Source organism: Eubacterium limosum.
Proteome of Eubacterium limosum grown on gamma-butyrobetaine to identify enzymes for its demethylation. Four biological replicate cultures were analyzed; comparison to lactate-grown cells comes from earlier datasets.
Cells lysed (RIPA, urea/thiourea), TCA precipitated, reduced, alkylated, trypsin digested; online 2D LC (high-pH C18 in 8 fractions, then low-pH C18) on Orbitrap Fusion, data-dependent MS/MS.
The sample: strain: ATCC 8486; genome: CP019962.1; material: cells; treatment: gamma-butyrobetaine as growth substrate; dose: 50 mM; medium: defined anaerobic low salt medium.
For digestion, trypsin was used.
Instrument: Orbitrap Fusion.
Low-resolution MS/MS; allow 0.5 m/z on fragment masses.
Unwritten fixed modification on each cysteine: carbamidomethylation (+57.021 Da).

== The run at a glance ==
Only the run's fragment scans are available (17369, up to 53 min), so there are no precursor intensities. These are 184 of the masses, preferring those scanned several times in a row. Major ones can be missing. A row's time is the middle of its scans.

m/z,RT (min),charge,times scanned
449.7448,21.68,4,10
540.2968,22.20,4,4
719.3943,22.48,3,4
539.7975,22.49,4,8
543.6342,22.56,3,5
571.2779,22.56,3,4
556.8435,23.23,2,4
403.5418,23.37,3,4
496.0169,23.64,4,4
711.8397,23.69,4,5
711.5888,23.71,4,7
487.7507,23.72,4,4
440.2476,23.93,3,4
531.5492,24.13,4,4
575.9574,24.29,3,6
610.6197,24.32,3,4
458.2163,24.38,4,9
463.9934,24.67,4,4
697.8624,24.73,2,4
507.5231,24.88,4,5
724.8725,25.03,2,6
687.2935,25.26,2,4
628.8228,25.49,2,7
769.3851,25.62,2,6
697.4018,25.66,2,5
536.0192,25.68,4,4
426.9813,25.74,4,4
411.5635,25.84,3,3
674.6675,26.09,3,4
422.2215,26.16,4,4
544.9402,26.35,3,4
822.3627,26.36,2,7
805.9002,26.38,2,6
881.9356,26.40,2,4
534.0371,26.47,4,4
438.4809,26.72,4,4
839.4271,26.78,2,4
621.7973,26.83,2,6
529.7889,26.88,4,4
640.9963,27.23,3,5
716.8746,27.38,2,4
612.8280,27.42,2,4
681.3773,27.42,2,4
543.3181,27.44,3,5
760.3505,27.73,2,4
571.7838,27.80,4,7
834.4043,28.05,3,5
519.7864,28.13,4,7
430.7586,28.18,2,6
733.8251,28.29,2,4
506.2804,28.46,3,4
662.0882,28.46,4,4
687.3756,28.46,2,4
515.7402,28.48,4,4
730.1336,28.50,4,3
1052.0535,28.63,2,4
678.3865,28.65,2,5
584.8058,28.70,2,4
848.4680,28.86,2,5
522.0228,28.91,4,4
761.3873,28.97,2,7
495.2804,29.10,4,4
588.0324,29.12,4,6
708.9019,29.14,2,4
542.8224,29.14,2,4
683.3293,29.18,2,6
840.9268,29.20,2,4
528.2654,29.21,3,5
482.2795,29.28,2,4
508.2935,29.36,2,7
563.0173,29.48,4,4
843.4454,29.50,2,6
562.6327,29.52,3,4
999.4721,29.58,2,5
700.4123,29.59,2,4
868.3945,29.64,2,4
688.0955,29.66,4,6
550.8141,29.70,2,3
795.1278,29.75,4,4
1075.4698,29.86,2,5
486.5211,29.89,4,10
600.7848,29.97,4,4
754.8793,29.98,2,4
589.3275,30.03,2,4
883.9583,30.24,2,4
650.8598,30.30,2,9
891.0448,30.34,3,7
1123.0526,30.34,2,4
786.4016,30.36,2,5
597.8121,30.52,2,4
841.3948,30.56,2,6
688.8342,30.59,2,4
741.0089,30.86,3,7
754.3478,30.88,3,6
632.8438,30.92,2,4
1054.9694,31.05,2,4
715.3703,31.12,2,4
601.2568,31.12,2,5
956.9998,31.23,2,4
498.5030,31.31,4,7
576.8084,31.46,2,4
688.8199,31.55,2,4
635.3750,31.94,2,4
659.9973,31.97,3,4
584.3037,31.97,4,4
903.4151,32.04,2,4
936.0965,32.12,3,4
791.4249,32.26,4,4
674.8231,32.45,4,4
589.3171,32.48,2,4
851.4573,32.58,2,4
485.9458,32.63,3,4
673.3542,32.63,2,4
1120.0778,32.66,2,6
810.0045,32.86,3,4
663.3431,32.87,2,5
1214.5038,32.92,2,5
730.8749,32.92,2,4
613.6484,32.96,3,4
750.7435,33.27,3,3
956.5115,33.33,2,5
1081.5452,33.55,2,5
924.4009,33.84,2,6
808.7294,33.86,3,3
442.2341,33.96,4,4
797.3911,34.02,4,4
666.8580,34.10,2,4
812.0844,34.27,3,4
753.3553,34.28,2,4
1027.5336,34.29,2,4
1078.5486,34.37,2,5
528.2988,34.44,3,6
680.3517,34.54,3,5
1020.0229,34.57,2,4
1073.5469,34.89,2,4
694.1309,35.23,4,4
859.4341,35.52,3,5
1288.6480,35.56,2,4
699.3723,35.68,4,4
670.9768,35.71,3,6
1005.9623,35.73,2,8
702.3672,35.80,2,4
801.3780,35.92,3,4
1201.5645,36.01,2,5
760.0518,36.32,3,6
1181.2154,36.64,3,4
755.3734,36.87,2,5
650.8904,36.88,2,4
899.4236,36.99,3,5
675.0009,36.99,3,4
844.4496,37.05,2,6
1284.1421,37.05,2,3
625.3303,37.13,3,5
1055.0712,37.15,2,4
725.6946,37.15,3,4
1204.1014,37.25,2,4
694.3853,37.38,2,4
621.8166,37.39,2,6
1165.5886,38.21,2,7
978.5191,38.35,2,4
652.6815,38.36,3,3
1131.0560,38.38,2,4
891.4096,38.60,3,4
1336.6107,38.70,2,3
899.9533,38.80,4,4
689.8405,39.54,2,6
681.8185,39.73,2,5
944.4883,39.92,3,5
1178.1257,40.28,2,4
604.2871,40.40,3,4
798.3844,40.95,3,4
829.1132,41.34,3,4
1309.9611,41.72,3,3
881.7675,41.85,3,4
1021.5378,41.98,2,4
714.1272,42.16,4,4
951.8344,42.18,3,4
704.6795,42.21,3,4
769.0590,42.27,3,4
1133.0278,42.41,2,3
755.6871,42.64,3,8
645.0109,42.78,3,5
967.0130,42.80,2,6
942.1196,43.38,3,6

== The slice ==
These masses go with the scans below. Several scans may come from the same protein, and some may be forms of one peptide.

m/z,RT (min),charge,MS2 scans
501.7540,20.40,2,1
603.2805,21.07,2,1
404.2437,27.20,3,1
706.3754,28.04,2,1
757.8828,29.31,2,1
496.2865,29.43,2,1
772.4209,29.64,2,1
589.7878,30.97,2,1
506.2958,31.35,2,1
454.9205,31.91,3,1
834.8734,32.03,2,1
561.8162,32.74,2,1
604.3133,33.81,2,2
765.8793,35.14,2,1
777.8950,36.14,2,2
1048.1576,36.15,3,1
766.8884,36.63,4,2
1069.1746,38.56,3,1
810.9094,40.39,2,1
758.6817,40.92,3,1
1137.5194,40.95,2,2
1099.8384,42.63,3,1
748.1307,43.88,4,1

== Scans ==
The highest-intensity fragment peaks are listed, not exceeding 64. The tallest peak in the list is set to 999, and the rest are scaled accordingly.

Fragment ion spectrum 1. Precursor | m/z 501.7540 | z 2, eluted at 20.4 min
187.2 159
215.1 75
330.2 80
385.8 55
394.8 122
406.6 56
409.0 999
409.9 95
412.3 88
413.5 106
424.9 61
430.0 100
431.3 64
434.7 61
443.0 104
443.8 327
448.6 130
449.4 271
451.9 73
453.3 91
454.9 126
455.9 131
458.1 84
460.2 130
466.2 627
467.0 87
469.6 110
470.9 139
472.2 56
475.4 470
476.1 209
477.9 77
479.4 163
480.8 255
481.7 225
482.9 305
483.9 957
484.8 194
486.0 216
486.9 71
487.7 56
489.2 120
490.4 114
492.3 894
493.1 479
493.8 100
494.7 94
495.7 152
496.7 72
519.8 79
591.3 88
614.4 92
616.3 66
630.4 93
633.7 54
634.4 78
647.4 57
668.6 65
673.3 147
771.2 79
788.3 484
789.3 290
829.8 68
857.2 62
Peak assignments: y4 = 412.3, y6 +NF = 673.3, y7 +D = 788.3, y7(2+) = 394.8, b2 +TL = 215.1, b3 +D = 330.2, b5 +NF = 591.3, y7-NH3 = 771.2, a2 = 187.2, precursor-H2O(2+) = 492.3, y7+i = 789.3
First choice: TLDNFHGAK (0.90)
Protein: UDP-N-acetylmuramate--L-alanine ligase (murC, A0AAC9QTG1)

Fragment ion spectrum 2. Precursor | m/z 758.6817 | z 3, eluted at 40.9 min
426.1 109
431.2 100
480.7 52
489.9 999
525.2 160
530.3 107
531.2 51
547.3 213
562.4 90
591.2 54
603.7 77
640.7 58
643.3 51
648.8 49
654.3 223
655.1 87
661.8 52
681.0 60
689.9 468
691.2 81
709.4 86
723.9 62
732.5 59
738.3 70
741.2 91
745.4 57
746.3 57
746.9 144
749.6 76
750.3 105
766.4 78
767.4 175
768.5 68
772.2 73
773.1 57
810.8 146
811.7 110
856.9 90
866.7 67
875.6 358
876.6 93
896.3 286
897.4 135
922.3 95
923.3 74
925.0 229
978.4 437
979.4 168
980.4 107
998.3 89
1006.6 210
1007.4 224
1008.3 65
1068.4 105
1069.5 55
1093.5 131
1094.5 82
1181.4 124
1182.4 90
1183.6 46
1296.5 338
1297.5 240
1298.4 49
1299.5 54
Peak assignments: y4 = 431.2, y5 +M = 562.4, y6 +F = 709.4, y7 +G = 766.4, y9 +PD = 978.4, y9(2+) = 489.9, y10 +D = 1093.5, y10(2+) = 547.3, y11(2+) +L = 603.7, y13(2+) +GD = 689.9, y15(2+) +LE = 810.8, y16(2+) +E = 875.6, y17(2+) +V = 925.0, y18(2+) +Y = 1006.6, b3 +DFY = 426.1, b4 +V = 525.2, b5 +E = 654.3, b6 +L = 767.4, b7 +E = 896.3, b9 +GD = 1068.4, b10 +L = 1181.4, b10(2+) = 591.2, b11 +D = 1296.5, b11(2+) = 648.8, b15(2+) = 856.9, b16(2+) +M = 922.3, b18(2+) +GL = 1007.4, y14-H2O(2+) = 745.4, b5+i = 655.1, b6+i = 768.5, b7+i = 897.4, y9+i = 979.4, b9+i = 1069.5, y10+i = 1094.5, b10+i = 1182.4, b11+i = 1297.5
First choice: DFYVELEGDLDPDGFMGLNK (0.99)
Protein: OsmC family protein (B2M23_19670, A0AAC9QXY7)

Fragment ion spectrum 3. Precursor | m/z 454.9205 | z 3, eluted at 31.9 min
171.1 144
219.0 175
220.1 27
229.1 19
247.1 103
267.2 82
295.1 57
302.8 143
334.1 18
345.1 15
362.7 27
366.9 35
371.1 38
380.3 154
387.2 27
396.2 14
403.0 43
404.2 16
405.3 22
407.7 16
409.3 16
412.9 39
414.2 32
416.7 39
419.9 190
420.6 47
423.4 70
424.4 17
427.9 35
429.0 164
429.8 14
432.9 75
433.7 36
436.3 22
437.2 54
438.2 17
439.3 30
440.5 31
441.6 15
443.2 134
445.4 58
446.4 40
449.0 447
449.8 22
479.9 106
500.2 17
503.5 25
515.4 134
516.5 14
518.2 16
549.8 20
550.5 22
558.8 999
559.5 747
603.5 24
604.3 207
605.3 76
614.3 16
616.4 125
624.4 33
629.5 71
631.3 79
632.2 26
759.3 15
Peak assignments: y4 = 436.3, y6 +PA = 604.3, y6(2+) = 302.8, y8(2+) +LK = 423.4, y9(2+) +L = 479.9, y10(2+) +A = 515.4, y11(2+) +S = 558.8, y12(2+) +M = 624.4, b2 +DM = 247.1, b4 +SA = 405.3, b6 +LL = 631.3, b7(2+) +K = 380.3, b8(2+) +P = 429.0, b4-H2O = 387.2, b8-H2O(2+) = 419.9, a2 or y4(2+) = 219.0, precursor-H2O(3+) = 449.0, y6+i = 605.3, b6+i = 632.2
First choice: DMSALLKPAAAFK (0.99)
Protein: Pyruvate carboxylase (PTZ04_14255, A0ABT5UR63)

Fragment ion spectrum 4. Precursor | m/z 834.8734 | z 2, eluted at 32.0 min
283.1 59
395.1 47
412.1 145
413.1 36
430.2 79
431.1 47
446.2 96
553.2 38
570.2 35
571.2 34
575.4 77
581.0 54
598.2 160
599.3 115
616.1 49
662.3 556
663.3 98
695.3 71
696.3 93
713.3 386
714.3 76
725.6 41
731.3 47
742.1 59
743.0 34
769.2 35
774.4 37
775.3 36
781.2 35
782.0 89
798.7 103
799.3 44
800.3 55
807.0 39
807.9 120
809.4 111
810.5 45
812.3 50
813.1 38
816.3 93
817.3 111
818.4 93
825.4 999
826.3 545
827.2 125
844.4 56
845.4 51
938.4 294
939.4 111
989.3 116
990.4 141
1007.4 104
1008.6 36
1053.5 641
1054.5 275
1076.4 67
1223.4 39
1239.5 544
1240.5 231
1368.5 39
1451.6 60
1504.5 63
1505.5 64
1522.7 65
Peak assignments: y4 = 446.2, y5 +E = 575.4, y6 +S = 662.3, y7 +Y = 825.4, y8 +I = 938.4, y9 +D = 1053.5, y10 +W = 1239.5, y11 +E = 1368.5, b4 = 430.2, b5 +W = 616.1, b6 +D = 731.3, b7 +I = 844.4, b8 +Y = 1007.4, b10 +SE = 1223.4, b12 +DL = 1451.6, b3-H2O = 283.1, b4-H2O = 412.1, b5-H2O = 598.2, b6-H2O = 713.3, b8-H2O = 989.3, b8-NH3 = 990.4, b9-H2O = 1076.4, b13-NH3 = 1505.5, a7 = 816.3, y6+i = 663.3, y8+i = 939.4, b8+i = 1008.6, y9+i = 1054.5, y10+i = 1240.5
First choice: EGNEWDIYSEDLAK (0.99)
Protein: UDP-N-acetylmuramate--L-alanine ligase (murC, A0AAC9QTG1)

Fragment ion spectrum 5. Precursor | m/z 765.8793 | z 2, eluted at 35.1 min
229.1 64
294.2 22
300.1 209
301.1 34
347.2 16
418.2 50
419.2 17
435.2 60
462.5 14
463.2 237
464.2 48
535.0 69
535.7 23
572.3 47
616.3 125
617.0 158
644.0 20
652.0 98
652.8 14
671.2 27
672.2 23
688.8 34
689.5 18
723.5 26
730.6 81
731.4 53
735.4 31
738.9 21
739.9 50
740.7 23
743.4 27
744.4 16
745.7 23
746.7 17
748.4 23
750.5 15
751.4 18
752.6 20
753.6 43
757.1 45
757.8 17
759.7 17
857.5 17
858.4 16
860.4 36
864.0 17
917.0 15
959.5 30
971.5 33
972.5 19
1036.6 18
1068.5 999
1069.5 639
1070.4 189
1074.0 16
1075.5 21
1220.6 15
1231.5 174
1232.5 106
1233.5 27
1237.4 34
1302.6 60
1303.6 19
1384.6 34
Peak assignments: y2 +FK = 294.2, y4 +DY = 572.3, y5 +V = 671.2, y8 +NSV = 971.5, y9 +P = 1068.5, y9(2+) = 535.0, y10 +Y = 1231.5, y10(2+) = 616.3, y11 +A = 1302.6, y11(2+) = 652.0, b2 +DL = 229.1, b3 +A = 300.1, b4 +Y = 463.2, b8 = 860.4, b9 +V = 959.5, b11 +DY = 1237.4, b12 +F = 1384.6, b7-H2O = 743.4, a4 = 435.2, b4+i = 464.2, y8+i = 972.5, y9+i = 1069.5, y10+i = 1232.5, y11+i = 1303.6
First choice: DLAYPNSVVDYFK (0.99)
Protein: Pyruvate carboxylase (PTZ04_14255, A0ABT5UR63)

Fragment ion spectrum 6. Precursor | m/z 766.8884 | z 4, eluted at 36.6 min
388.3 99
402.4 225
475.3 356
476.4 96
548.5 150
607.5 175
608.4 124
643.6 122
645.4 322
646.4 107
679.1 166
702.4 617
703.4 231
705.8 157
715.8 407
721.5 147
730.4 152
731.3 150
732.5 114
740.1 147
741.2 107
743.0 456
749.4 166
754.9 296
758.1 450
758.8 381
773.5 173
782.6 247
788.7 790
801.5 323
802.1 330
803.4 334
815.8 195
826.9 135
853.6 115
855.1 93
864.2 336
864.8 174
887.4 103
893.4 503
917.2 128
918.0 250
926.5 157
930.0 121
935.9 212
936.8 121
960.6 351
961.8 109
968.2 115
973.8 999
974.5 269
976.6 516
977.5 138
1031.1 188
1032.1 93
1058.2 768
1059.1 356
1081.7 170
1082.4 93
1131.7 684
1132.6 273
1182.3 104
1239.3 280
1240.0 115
Peak assignments: y3 +QIK = 388.3, y4 +S = 475.3, y6 +GL = 645.4, y7 +G = 702.4, y8 +T = 803.4, y8(2+) = 402.4, y13(2+) = 740.1, y16(2+) +EED = 926.5, b11(2+) = 607.5, b17(2+) = 976.6, b18(2+) +Y = 1058.2, b19(2+) +F = 1131.7, b20(2+) +T = 1182.3, b22(2+) +GG = 1239.3, b23(3+) +L = 864.2, b24(3+) +S = 893.4, b26(3+) +QI = 973.8, y4+i = 476.4, y6+i = 646.4, y7+i = 703.4
First choice: TSHYIGIITNIEEDHLDYFTGGLSQIK (0.90)
Protein: UDP-N-acetylmuramate--L-alanine ligase (murC, A0AAC9QTG1)

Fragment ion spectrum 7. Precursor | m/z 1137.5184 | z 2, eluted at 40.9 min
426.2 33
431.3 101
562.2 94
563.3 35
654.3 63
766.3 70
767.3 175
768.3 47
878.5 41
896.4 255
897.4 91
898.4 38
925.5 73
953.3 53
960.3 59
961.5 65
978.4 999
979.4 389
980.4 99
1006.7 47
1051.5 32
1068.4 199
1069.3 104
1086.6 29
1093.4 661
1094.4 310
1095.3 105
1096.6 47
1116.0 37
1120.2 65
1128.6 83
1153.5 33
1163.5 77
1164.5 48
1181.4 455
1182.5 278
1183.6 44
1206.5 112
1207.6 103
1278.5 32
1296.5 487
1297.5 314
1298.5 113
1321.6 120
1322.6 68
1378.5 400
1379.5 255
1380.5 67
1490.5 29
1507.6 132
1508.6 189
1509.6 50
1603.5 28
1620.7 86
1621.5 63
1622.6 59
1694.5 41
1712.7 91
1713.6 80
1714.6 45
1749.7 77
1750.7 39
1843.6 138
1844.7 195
The same neutral mass as scan 2, at another charge and at about the same time. The peaks in common include that scan's b9, b10, b11, y4, y5, y7, y9 and y10.
Peak assignments: y4 = 431.3, y5 +M = 562.2, y7 +GF = 766.3, y9 +PD = 978.4, y10 +D = 1093.4, y11 +L = 1206.5, y12 +D = 1321.6, y13 +G = 1378.5, y14 +E = 1507.6, y15 +L = 1620.7, y16 +E = 1749.7, b3 +DFY = 426.2, b5 +VE = 654.3, b6 +L = 767.3, b7 +E = 896.4, b8 +G = 953.3, b9 +D = 1068.4, b10 +L = 1181.4, b11 +D = 1296.5, b13 +PD = 1508.6, b15 +GF = 1712.7, b16 +M = 1843.6, y9-NH3 = 961.5, b7-H2O = 878.5, b10-H2O = 1163.5, b11-H2O = 1278.5, a10 = 1153.5, precursor-H2O(2+) = 1128.6, y5+i = 563.3, b6+i = 768.3, b7+i = 897.4, y9+i = 979.4, b9+i = 1069.3, y10+i = 1094.4, b10-H2O+i = 1164.5, b10+i = 1182.5, y11+i = 1207.6, b11+i = 1297.5, y12+i = 1322.6, y13+i = 1379.5, b13+i = 1509.6, y15+i = 1621.5, b15+i = 1713.6, y16+i = 1750.7, b16+i = 1844.7
First choice: DFYVELEGDLDPDGFMGLNK (0.99)
Protein: OsmC family protein (B2M23_19670, A0AAC9QXY7)

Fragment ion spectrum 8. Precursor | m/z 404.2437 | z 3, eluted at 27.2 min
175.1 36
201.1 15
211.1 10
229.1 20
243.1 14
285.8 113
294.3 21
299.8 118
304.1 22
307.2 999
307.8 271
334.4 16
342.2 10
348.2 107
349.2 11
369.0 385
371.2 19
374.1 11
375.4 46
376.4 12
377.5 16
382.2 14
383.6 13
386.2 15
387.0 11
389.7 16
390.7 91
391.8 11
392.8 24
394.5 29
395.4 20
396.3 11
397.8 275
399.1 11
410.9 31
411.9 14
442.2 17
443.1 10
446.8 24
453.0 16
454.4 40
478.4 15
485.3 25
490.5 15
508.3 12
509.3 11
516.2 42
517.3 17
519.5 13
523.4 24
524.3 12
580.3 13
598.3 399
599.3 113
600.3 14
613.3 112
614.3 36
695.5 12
Peak assignments: y1 +R = 175.1, y2 +E = 304.1, y4 +IV = 516.2, y5 +P = 613.3, y5(2+) = 307.2, b5 = 485.3, b6 +L = 598.3, b6(2+) = 299.8, b7(2+) +P = 348.2, b9(2+) +IV = 454.4, y4+i = 517.3, b6+i = 599.3, y5+i = 614.3
First choice: AKDLGLPIVER (0.99)
Protein: UDP-N-acetylmuramate--L-alanine ligase (murC, A0AAC9QTG1)

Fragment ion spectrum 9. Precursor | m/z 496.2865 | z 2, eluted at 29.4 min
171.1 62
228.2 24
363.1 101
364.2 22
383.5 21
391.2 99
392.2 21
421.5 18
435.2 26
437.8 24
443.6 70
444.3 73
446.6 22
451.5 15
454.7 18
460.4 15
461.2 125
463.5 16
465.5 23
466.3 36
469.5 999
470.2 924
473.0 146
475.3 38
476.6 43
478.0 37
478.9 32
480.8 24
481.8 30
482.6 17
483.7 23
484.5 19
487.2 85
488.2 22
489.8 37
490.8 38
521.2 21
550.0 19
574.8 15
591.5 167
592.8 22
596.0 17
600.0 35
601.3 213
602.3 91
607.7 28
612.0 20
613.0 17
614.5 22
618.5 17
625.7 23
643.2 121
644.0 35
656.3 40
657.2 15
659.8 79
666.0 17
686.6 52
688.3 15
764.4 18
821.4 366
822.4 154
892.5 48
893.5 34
Peak assignments: y7 = 821.4, y8 +A = 892.5, b2 +VA = 171.1, b3 +G = 228.2, b5-H2O = 470.2, a4 = 363.1, y3 or b4 = 391.2, y5 or b6 = 601.3, precursor-H2O(2+) = 487.2, y7+i = 822.4, y8+i = 893.5
First choice: VAGYPIMLK (0.99)
Protein: Pyruvate carboxylase (PTZ04_14255, A0ABT5UR63)

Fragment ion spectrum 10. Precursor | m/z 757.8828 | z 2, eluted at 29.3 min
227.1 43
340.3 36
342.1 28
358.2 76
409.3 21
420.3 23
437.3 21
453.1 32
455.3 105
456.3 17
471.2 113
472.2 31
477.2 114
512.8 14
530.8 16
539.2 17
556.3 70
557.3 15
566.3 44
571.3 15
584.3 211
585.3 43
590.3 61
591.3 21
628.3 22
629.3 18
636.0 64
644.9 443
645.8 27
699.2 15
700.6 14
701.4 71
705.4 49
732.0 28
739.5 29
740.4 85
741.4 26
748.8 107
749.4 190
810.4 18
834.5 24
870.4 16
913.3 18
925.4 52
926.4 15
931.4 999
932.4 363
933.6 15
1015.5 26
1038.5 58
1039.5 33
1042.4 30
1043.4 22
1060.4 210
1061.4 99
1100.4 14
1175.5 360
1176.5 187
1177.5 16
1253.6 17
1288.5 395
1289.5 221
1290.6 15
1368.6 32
Peak assignments: y4 = 420.3, y5 +G = 477.2, y6 +L = 590.3, y7 +D = 705.4, y8 +E = 834.5, y9 +P = 931.4, y10 +E = 1060.4, y11 +D = 1175.5, y12 +L = 1288.5, y12(2+) = 644.9, y13(2+) +L = 701.4, b2 +IL = 227.1, b3 +L = 340.3, b4 +D = 455.3, b5 +E = 584.3, b7 +PE = 810.4, b8 +D = 925.4, b9 +L = 1038.5, b12 +GGT = 1253.6, b13 +D = 1368.6, y10-H2O = 1042.4, b4-H2O = 437.3, b5-H2O = 566.3, a5 = 556.3, precursor-H2O(2+) = 748.8, b4+i = 456.3, b5+i = 585.3, y6+i = 591.3, b8+i = 926.4, y9+i = 932.4, b9+i = 1039.5, y10+i = 1061.4, y11+i = 1176.5, y12+i = 1289.5
First choice: ILLDEPEDLGGTDK (0.99)
Protein: OsmC family protein (B2M23_19670, A0AAC9QXY7)

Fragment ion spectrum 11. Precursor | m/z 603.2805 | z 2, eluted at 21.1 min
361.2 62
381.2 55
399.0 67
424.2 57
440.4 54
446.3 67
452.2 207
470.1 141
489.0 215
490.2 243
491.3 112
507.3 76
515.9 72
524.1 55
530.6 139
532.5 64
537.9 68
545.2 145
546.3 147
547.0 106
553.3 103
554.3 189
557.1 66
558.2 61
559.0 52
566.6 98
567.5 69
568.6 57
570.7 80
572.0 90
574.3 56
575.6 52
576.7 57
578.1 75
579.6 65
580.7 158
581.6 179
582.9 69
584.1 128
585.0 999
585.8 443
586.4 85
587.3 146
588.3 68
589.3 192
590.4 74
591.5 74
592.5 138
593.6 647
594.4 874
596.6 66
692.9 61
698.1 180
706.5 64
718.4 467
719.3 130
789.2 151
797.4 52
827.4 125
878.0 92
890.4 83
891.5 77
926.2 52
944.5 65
Peak assignments: y3 +VDK = 361.2, y4 +E = 490.2, y5 +V = 589.3, y6 +E = 718.4, y7 +A = 789.2, y8 +T = 890.4, b9 = 944.5, b4-H2O = 399.0, b5-H2O = 470.1, b8-H2O = 827.4, precursor-H2O(2+) = 594.4, y5+i = 590.4, y6+i = 719.3
First choice: EGETAEVEVDK (0.99)
Protein: Pyruvate carboxylase (PTZ04_14255, A0ABT5UR63)

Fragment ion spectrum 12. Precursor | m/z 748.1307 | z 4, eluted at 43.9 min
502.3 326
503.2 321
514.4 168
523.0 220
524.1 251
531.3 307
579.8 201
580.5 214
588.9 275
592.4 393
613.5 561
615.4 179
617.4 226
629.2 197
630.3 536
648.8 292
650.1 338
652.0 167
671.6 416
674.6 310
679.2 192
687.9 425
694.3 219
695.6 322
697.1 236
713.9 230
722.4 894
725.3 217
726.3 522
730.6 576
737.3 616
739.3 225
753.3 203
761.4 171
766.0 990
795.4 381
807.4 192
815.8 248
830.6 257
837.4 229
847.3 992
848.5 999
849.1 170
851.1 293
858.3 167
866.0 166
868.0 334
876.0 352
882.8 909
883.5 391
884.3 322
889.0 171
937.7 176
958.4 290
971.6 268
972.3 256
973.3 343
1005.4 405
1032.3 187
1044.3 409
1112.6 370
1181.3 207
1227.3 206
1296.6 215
Peak assignments: y4 = 531.3, y5 +V = 630.3, y14(2+) = 766.0, y15(2+) +Y = 847.3, y16(2+) +A = 882.8, y18(2+) +MI = 1005.4, b5 = 502.3, b11 = 1112.6, b13 +IA = 1296.6, b14(2+) +Y = 730.6, b16-H2O(2+) = 807.4, b17-H2O(2+) = 851.1
First choice: FGAILPPDGLMIAYGDSQDVLDAVENLR (0.90)
Protein: UDP-N-acetylmuramate--L-alanine ligase (murC, A0AAC9QTG1)

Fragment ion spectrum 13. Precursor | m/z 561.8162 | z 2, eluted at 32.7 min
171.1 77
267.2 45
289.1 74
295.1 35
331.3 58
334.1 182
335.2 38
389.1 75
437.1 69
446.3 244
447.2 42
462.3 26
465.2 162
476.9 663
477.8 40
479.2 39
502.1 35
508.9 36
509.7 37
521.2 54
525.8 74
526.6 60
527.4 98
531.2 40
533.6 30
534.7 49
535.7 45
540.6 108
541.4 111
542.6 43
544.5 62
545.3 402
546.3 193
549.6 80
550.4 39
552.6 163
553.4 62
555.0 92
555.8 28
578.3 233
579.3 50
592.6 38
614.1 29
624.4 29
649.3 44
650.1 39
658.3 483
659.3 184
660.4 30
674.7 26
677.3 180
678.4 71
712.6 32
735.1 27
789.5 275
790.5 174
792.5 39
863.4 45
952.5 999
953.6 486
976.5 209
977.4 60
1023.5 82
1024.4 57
Peak assignments: y3 +ALK = 331.3, y4 +D = 446.3, y5 +V = 545.3, y6 +L = 658.3, y7 +M = 789.5, y8 +Y = 952.5, y8(2+) = 476.9, y9 +A = 1023.5, b2 +VA = 171.1, b3 +Y = 334.1, b4 +M = 465.2, b5 +L = 578.3, b6 +V = 677.3, b7 +D = 792.5, b8 +A = 863.4, b9 +L = 976.5, y5-H2O = 527.4, a4 = 437.1, a6 = 649.3, precursor-H2O(2+) = 552.6, y5+i = 546.3, b5+i = 579.3, b6+i = 678.4, y7+i = 790.5, y8+i = 953.6, b9+i = 977.4, y9+i = 1024.4
First choice: VAYMLVDALK (0.99)
Protein: UDP-N-acetylmuramate--L-alanine ligase (murC, A0AAC9QTG1)

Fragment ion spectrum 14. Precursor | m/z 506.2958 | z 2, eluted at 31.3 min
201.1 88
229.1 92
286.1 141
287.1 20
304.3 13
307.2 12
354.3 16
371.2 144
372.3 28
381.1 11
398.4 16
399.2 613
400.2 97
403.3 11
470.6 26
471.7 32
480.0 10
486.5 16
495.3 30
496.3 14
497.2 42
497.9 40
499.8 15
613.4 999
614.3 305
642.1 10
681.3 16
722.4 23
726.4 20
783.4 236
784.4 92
Compared with scan 8, this peptide measures about 199.13 Da lighter. Shared peaks include that scan's y5. Moved by the same mass: that scan's b5 to 286.1 (b3 here), b6 to 399.2 (b4 here).
Peak assignments: y5 = 613.4, y6 +L = 726.4, y7 +G = 783.4, b2 +DL = 229.1, b3 +G = 286.1, b4 +L = 399.2, a2 = 201.1, a4 = 371.2, precursor-H2O(2+) = 497.2, b4+i = 400.2, y5+i = 614.3, y7+i = 784.4
First choice: DLGLPIVER (0.99)
Protein: UDP-N-acetylmuramate--L-alanine ligase (murC, A0AAC9QTG1)

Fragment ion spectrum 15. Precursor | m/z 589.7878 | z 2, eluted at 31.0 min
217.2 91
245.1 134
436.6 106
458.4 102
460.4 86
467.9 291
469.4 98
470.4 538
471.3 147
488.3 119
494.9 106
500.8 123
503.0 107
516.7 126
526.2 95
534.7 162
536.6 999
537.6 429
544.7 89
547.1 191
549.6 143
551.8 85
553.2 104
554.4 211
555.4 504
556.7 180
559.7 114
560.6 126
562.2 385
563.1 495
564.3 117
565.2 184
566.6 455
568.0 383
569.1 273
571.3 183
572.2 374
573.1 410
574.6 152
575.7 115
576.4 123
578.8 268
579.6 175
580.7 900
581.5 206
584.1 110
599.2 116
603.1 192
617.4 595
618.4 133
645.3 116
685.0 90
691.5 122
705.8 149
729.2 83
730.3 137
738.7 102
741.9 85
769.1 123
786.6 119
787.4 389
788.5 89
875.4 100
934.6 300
Peak assignments: y4 = 488.3, y5 +E = 617.4, y6 +I = 730.3, y7 +G = 787.4, y8 +F = 934.6, y8(2+) = 467.9, b2 +DE = 245.1, b5 +FGI = 562.2, b6 +E = 691.5, b8 +LA = 875.4, a2 = 217.2, precursor-H2O(2+) = 580.7, y5+i = 618.4, y7+i = 788.5
First choice: DEFGIELAER (0.99)
Protein: Pyruvate carboxylase (PTZ04_14255, A0ABT5UR63)

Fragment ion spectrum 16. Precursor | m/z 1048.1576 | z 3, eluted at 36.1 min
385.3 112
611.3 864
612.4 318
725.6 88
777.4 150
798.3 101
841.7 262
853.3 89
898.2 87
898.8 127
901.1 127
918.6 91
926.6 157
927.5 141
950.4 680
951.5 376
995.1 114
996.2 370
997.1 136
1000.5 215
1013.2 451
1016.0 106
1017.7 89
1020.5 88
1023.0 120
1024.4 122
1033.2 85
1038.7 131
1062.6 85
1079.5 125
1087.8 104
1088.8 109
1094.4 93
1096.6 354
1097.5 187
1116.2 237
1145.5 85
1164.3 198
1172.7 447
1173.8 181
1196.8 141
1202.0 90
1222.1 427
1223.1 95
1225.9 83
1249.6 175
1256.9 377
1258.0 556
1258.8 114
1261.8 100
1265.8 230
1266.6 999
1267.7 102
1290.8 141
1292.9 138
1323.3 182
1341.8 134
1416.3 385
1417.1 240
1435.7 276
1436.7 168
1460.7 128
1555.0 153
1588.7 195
Peak assignments: y3 +IPR = 385.3, y5 +PE = 611.3, y7 +EI = 853.3, y8 +P = 950.4, y9 +E = 1079.5, y11 +FD = 1341.8, y13(2+) +PD = 777.4, y14(2+) +K = 841.7, y15(2+) +N = 898.8, y17(2+) +FG = 1000.5, y20(2+) +NET = 1172.7, y21(2+) +V = 1222.1, y22(2+) +A = 1258.0, y23(2+) +M = 1323.3, y25(2+) +GE = 1416.3, b7 = 798.3, b13 = 1460.7, b14 +K = 1588.7, b16(2+) +PD = 901.1, b19(2+) +FDE = 1096.6, b25(2+) = 1435.7, y9-NH3 = 1062.6, b9-NH3 = 1024.4, b18-H2O(2+) = 1023.0, y5+i = 612.4, y8+i = 951.5
First choice: YFGEMAVNETFGNKPDFDEPEIPEIPR via the M+1 peak (0.99)
Protein: Pyruvate carboxylase (PTZ04_14255, A0ABT5UR63)

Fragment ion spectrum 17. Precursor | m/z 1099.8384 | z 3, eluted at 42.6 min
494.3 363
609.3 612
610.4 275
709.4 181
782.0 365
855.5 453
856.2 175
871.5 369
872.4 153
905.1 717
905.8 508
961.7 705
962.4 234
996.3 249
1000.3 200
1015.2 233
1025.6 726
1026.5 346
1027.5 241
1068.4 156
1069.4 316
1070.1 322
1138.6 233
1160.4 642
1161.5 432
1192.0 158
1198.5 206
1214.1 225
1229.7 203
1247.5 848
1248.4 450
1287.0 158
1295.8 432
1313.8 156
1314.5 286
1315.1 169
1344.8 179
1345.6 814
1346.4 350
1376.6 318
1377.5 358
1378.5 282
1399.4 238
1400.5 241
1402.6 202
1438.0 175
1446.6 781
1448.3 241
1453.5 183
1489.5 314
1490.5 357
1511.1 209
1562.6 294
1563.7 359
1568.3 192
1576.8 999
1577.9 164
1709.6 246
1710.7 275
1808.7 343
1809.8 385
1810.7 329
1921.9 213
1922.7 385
Peak assignments: y4 = 494.3, y5 +D = 609.3, y7 +YV = 871.5, y8 +E = 1000.3, y9 +C = 1160.4, y10 +S = 1247.5, y11 +E = 1376.6, y12 +I = 1489.5, b10 = 1025.6, b14 = 1399.4, b15 +Y = 1562.6, b15(2+) = 782.0, b16 +F = 1709.6, b16(2+) = 855.5, b17 +V = 1808.7, b17(2+) = 905.1, b18 +I = 1921.9, b18(2+) = 961.7, b20(2+) +ES = 1069.4, b22(2+) +CE = 1214.1, b23(2+) +Y = 1295.8, b24(2+) +V = 1345.6, b25(2+) +D = 1402.6, b26(2+) +S = 1446.6, y5+i = 610.4, y7+i = 872.4, b10+i = 1026.5, y9+i = 1161.5, y10+i = 1248.4, b14+i = 1400.5, y12+i = 1490.5, b16+i = 1710.7, b17+i = 1809.8
First choice: LPEIGGNACLGDSDYFVIESCEYVDSFLK (0.90)
Protein: UDP-N-acetylmuramate--L-alanine ligase (murC, A0AAC9QTG1)

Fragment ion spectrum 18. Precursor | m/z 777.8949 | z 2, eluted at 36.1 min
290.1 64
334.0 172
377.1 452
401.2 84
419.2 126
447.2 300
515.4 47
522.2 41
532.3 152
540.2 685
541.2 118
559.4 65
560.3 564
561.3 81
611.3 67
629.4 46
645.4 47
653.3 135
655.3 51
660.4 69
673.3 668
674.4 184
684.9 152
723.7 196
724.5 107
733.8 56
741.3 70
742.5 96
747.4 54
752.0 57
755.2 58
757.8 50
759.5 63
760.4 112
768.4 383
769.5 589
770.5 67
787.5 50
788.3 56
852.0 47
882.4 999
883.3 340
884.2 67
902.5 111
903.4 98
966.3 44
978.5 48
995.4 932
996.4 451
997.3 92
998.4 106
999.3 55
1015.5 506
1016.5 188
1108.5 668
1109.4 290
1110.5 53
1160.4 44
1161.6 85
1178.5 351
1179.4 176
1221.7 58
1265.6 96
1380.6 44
Peak assignments: y2 +DR = 290.1, y3 +S = 377.1, y4 +Y = 540.2, y5 +I = 653.3, y6 +D = 768.4, y7 +N = 882.4, y8 +L = 995.4, y9 +I = 1108.5, y10 +I = 1221.7, y10(2+) = 611.3, y11(2+) +F = 684.9, y12(2+) +D = 742.5, b3 +ADF = 334.0, b4 +I = 447.2, b5 +I = 560.3, b6 +L = 673.3, b7 +N = 787.5, b8 +D = 902.5, b9 +I = 1015.5, b10 +Y = 1178.5, b11 +S = 1265.6, b12 +D = 1380.6, y4-H2O = 522.2, y8-NH3 = 978.5, b6-H2O = 655.3, b9-NH3 = 998.4, b10-H2O = 1160.4, b10-NH3 = 1161.6, a4 = 419.2, a5 = 532.3, a6 = 645.4, a7 = 759.5, y4+i = 541.2, b5+i = 561.3, b6+i = 674.4, y7+i = 883.3, y8+i = 996.4, b9-NH3+i = 999.3, b9+i = 1016.5, y9+i = 1109.4, b10+i = 1179.4
First choice: ADFIILNDIYSDR (0.99)
Protein: UDP-N-acetylmuramate--L-alanine ligase (murC, A0AAC9QTG1)

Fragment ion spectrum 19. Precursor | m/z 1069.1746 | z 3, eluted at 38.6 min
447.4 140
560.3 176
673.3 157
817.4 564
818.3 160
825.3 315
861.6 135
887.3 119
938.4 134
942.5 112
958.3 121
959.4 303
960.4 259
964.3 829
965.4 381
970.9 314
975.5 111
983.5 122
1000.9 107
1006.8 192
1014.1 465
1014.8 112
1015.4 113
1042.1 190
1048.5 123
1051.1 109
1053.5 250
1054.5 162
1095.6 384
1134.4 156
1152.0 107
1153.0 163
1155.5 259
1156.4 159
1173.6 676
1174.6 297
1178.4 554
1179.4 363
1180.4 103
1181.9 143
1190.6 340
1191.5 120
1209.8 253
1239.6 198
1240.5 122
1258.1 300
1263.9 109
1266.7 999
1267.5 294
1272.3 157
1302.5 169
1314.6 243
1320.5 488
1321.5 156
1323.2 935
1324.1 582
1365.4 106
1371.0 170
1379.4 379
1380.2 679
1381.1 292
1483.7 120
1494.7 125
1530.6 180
Peak assignments: y7 = 825.3, y8 +I = 938.4, y9 +D = 1053.5, y10 +W = 1239.6, y16(2+) = 970.9, y17(2+) +S = 1014.1, y18(2+) +Y = 1095.6, y19(2+) +I = 1152.0, y20(2+) +D = 1209.8, y21(2+) +N = 1266.7, y22(2+) +L = 1323.2, y23(2+) +I = 1379.4, b5 = 560.3, b6 +L = 673.3, b9 +NDI = 1015.4, b10 +Y = 1178.4, b17(2+) = 983.5, b19(2+) +WD = 1134.4, b20(2+) +I = 1190.6, b21(2+) +Y = 1272.3, y9+i = 1054.5, b10+i = 1179.4, y10+i = 1240.5
First choice: ADFIILNDIYSDREGNEWDIYSEDLAK via the M+1 peak (0.99)
Protein: UDP-N-acetylmuramate--L-alanine ligase (murC, A0AAC9QTG1)

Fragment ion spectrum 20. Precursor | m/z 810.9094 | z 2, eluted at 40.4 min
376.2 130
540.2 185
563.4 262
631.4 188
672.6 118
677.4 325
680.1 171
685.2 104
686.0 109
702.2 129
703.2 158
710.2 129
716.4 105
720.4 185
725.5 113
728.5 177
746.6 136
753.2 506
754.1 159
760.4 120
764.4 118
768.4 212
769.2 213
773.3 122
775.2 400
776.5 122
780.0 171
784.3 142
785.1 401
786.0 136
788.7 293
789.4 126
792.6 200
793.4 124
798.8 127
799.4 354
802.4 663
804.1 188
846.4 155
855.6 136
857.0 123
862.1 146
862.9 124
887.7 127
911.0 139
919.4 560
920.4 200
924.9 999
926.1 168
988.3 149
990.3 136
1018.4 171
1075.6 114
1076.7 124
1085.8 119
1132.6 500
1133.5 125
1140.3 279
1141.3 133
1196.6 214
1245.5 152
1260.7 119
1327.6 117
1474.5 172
Peak assignments: y4 = 540.2, y5 +H = 677.4, y7 +LE = 919.4, y8 +V = 1018.4, y9 +N = 1132.6, y10 +I = 1245.5, y11(2+) +L = 680.1, y12(2+) +F = 753.2, b3 +DFL = 376.2, b6 +INV = 702.2, b10 = 1196.6, b11 +M = 1327.6, b12 +F = 1474.5, y7+i = 920.4, y9+i = 1133.5
First choice: DFLINVLEHDMFK (0.99)
Protein: Pyruvate carboxylase (PTZ04_14255, A0ABT5UR63)

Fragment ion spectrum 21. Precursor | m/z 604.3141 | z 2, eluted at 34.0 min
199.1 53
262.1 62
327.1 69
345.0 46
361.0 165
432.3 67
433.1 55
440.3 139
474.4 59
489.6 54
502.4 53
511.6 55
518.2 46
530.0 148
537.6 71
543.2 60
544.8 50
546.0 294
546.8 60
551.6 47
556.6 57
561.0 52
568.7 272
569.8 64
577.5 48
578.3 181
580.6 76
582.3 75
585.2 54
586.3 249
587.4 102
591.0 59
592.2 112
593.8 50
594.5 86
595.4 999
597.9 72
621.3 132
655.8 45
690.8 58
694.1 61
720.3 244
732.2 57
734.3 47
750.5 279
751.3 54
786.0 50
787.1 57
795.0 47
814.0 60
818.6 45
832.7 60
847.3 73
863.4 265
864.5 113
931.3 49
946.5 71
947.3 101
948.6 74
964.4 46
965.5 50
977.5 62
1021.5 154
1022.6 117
Peak assignments: y2 +DK = 262.1, y5 +FLV = 621.3, y6 +E = 750.5, y7 +I = 863.4, y7(2+) = 432.3, y8 +T = 964.4, y9 +G = 1021.5, b4 = 345.0, b7 +IEF = 734.3, b8 +L = 847.3, b4-H2O = 327.1, b5-H2O = 440.3, precursor-H2O(2+) = 595.4, y6+i = 751.3, y7+i = 864.5, y9+i = 1022.6
First choice: N(+0.98)AGTIEFLVDK (0.98)
Protein: Pyruvate carboxylase (PTZ04_14255, A0ABT5UR63)

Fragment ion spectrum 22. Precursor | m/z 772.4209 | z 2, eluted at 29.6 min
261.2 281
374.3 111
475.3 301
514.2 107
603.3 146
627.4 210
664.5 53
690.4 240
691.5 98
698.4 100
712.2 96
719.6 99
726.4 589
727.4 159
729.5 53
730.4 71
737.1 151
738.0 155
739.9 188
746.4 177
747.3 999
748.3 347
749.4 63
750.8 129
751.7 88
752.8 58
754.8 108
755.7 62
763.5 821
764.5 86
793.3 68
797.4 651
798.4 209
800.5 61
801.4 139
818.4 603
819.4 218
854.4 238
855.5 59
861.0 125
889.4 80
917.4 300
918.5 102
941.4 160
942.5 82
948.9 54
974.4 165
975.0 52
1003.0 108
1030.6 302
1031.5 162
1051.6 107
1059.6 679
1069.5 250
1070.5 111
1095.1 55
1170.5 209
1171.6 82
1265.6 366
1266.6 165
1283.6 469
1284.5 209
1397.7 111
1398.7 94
Peak assignments: y2 +NK = 261.2, y4 +TI = 475.3, y5 +Q = 603.3, y6 +S = 690.4, y7 +G = 747.3, y8 +A = 818.4, y9 +V = 917.4, y10 +L = 1030.6, y14(2+) = 737.1, b5 = 514.2, b6 +L = 627.4, b7 +V = 726.4, b8 +A = 797.4, b9 +G = 854.4, b10 +S = 941.4, b11 +Q = 1069.5, b12 +T = 1170.5, b13 +I = 1283.6, b14 +N = 1397.7, y7-NH3 = 730.4, y8-H2O = 800.5, y8-NH3 = 801.4, b11-H2O = 1051.6, b13-H2O = 1265.6, a7 = 698.4, y3 or y7(2+) = 374.3, precursor-H2O(2+) = 763.5, y6+i = 691.5, b7+i = 727.4, y7+i = 748.3, b8+i = 798.4, y8+i = 819.4, b9+i = 855.5, y9+i = 918.5, b10+i = 942.5, y10+i = 1031.5, b11+i = 1070.5, b12+i = 1171.6, b13+i = 1284.5, b14+i = 1398.7
First choice: ADDLVLVAGSQTINK (0.99)
Protein: UDP-N-acetylmuramate--L-alanine ligase (murC, A0AAC9QTG1)

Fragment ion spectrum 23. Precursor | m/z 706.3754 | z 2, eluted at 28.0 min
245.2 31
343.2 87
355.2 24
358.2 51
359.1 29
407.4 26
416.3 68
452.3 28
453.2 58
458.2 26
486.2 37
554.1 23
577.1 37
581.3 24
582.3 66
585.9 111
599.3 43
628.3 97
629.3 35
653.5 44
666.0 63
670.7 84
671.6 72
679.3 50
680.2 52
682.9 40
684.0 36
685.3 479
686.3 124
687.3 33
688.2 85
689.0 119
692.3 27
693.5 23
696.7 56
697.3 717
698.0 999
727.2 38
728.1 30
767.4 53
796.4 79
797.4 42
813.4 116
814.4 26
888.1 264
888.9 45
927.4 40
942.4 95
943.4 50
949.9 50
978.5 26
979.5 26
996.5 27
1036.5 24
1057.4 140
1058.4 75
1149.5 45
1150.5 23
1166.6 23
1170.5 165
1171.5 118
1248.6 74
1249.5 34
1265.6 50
Peak assignments: y4 = 416.3, y6 +PD = 628.3, y7 +G = 685.3, y7(2+) = 343.2, y8 +Q = 813.4, y9 +E = 942.4, y10 +D = 1057.4, y11 +L = 1170.5, y11(2+) = 585.9, b3 +QIL = 355.2, b5 +DE = 599.3, b6 +Q = 727.2, b9 +GPD = 996.5, b11 +GL = 1166.6, y8-NH3 = 796.4, b4-H2O = 452.3, b4-NH3 = 453.2, b5-H2O = 581.3, b5-NH3 = 582.3, b7-NH3 = 767.4, b9-H2O = 978.5, b10-NH3 = 1036.5, b11-NH3 = 1149.5, b12-NH3 = 1248.6, precursor-H2O(2+) = 697.3, y6+i = 629.3, y7+i = 686.3, y8-NH3+i = 797.4, y8+i = 814.4, y9+i = 943.4, y10+i = 1058.4, b11-NH3+i = 1150.5, y11+i = 1171.5, b12-NH3+i = 1249.5
First choice: QILDEQGPDGLVK (0.99)
Protein: Pyruvate carboxylase (PTZ04_14255, A0ABT5UR63)

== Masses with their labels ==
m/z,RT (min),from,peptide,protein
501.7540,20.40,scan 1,TLDNFHGAK,murC
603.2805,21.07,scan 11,EGETAEVEVDK,Pyruvate carboxylase (A0ABT5UR63)
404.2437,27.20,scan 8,AKDLGLPIVER,murC
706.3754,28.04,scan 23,QILDEQGPDGLVK,Pyruvate carboxylase (A0ABT5UR63)
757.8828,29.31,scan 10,ILLDEPEDLGGTDK,OsmC family protein (A0AAC9QXY7)
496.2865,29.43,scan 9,VAGYPIMLK,Pyruvate carboxylase (A0ABT5UR63)
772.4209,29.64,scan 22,ADDLVLVAGSQTINK,murC
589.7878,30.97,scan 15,DEFGIELAER,Pyruvate carboxylase (A0ABT5UR63)
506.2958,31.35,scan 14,DLGLPIVER,murC
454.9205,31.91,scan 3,DMSALLKPAAAFK,Pyruvate carboxylase (A0ABT5UR63)
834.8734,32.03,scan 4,EGNEWDIYSEDLAK,murC
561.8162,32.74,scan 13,VAYMLVDALK,murC
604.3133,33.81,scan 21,N(+0.98)AGTIEFLVDK,Pyruvate carboxylase (A0ABT5UR63)
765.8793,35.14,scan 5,DLAYPNSVVDYFK,Pyruvate carboxylase (A0ABT5UR63)
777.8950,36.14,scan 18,ADFIILNDIYSDR,murC
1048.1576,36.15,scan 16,YFGEMAVNETFGNKPDFDEPEIPEIPR via the M+1 peak,Pyruvate carboxylase (A0ABT5UR63)
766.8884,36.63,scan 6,TSHYIGIITNIEEDHLDYFTGGLSQIK,murC
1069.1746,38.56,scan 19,ADFIILNDIYSDREGNEWDIYSEDLAK via the M+1 peak,murC
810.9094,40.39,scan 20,DFLINVLEHDMFK,Pyruvate carboxylase (A0ABT5UR63)
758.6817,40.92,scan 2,DFYVELEGDLDPDGFMGLNK,OsmC family protein (A0AAC9QXY7)
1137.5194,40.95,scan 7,DFYVELEGDLDPDGFMGLNK,OsmC family protein (A0AAC9QXY7)
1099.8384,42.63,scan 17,LPEIGGNACLGDSDYFVIESCEYVDSFLK,murC
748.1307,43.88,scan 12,FGAILPPDGLMIAYGDSQDVLDAVENLR,murC

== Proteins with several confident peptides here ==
- Scans 1, 4, 6, 8, 12, 13, 14, 17, 18, 19 and 22: 11 peptides of UDP-N-acetylmuramate--L-alanine ligase (murC, A0AAC9QTG1). These scans cover residues 93-103, 152-207, 213-240, 314-322, 388-414 and 443-467 of its 471 residues.
- Scans 2, 7 and 10: 2 peptides of OsmC family protein (B2M23_19670, A0AAC9QXY7). These scans cover residues 27-40 and 73-92 of its 149 residues.
- Scans 3, 5, 9, 11, 15, 16, 20, 21 and 23: 9 peptides of Pyruvate carboxylase (PTZ04_14255, A0ABT5UR63). These scans cover residues 153-161, 273-283, 430-442, 473-499, 508-520, 707-719, 899-911, 958-967 and 1006-1016 of its 1142 residues.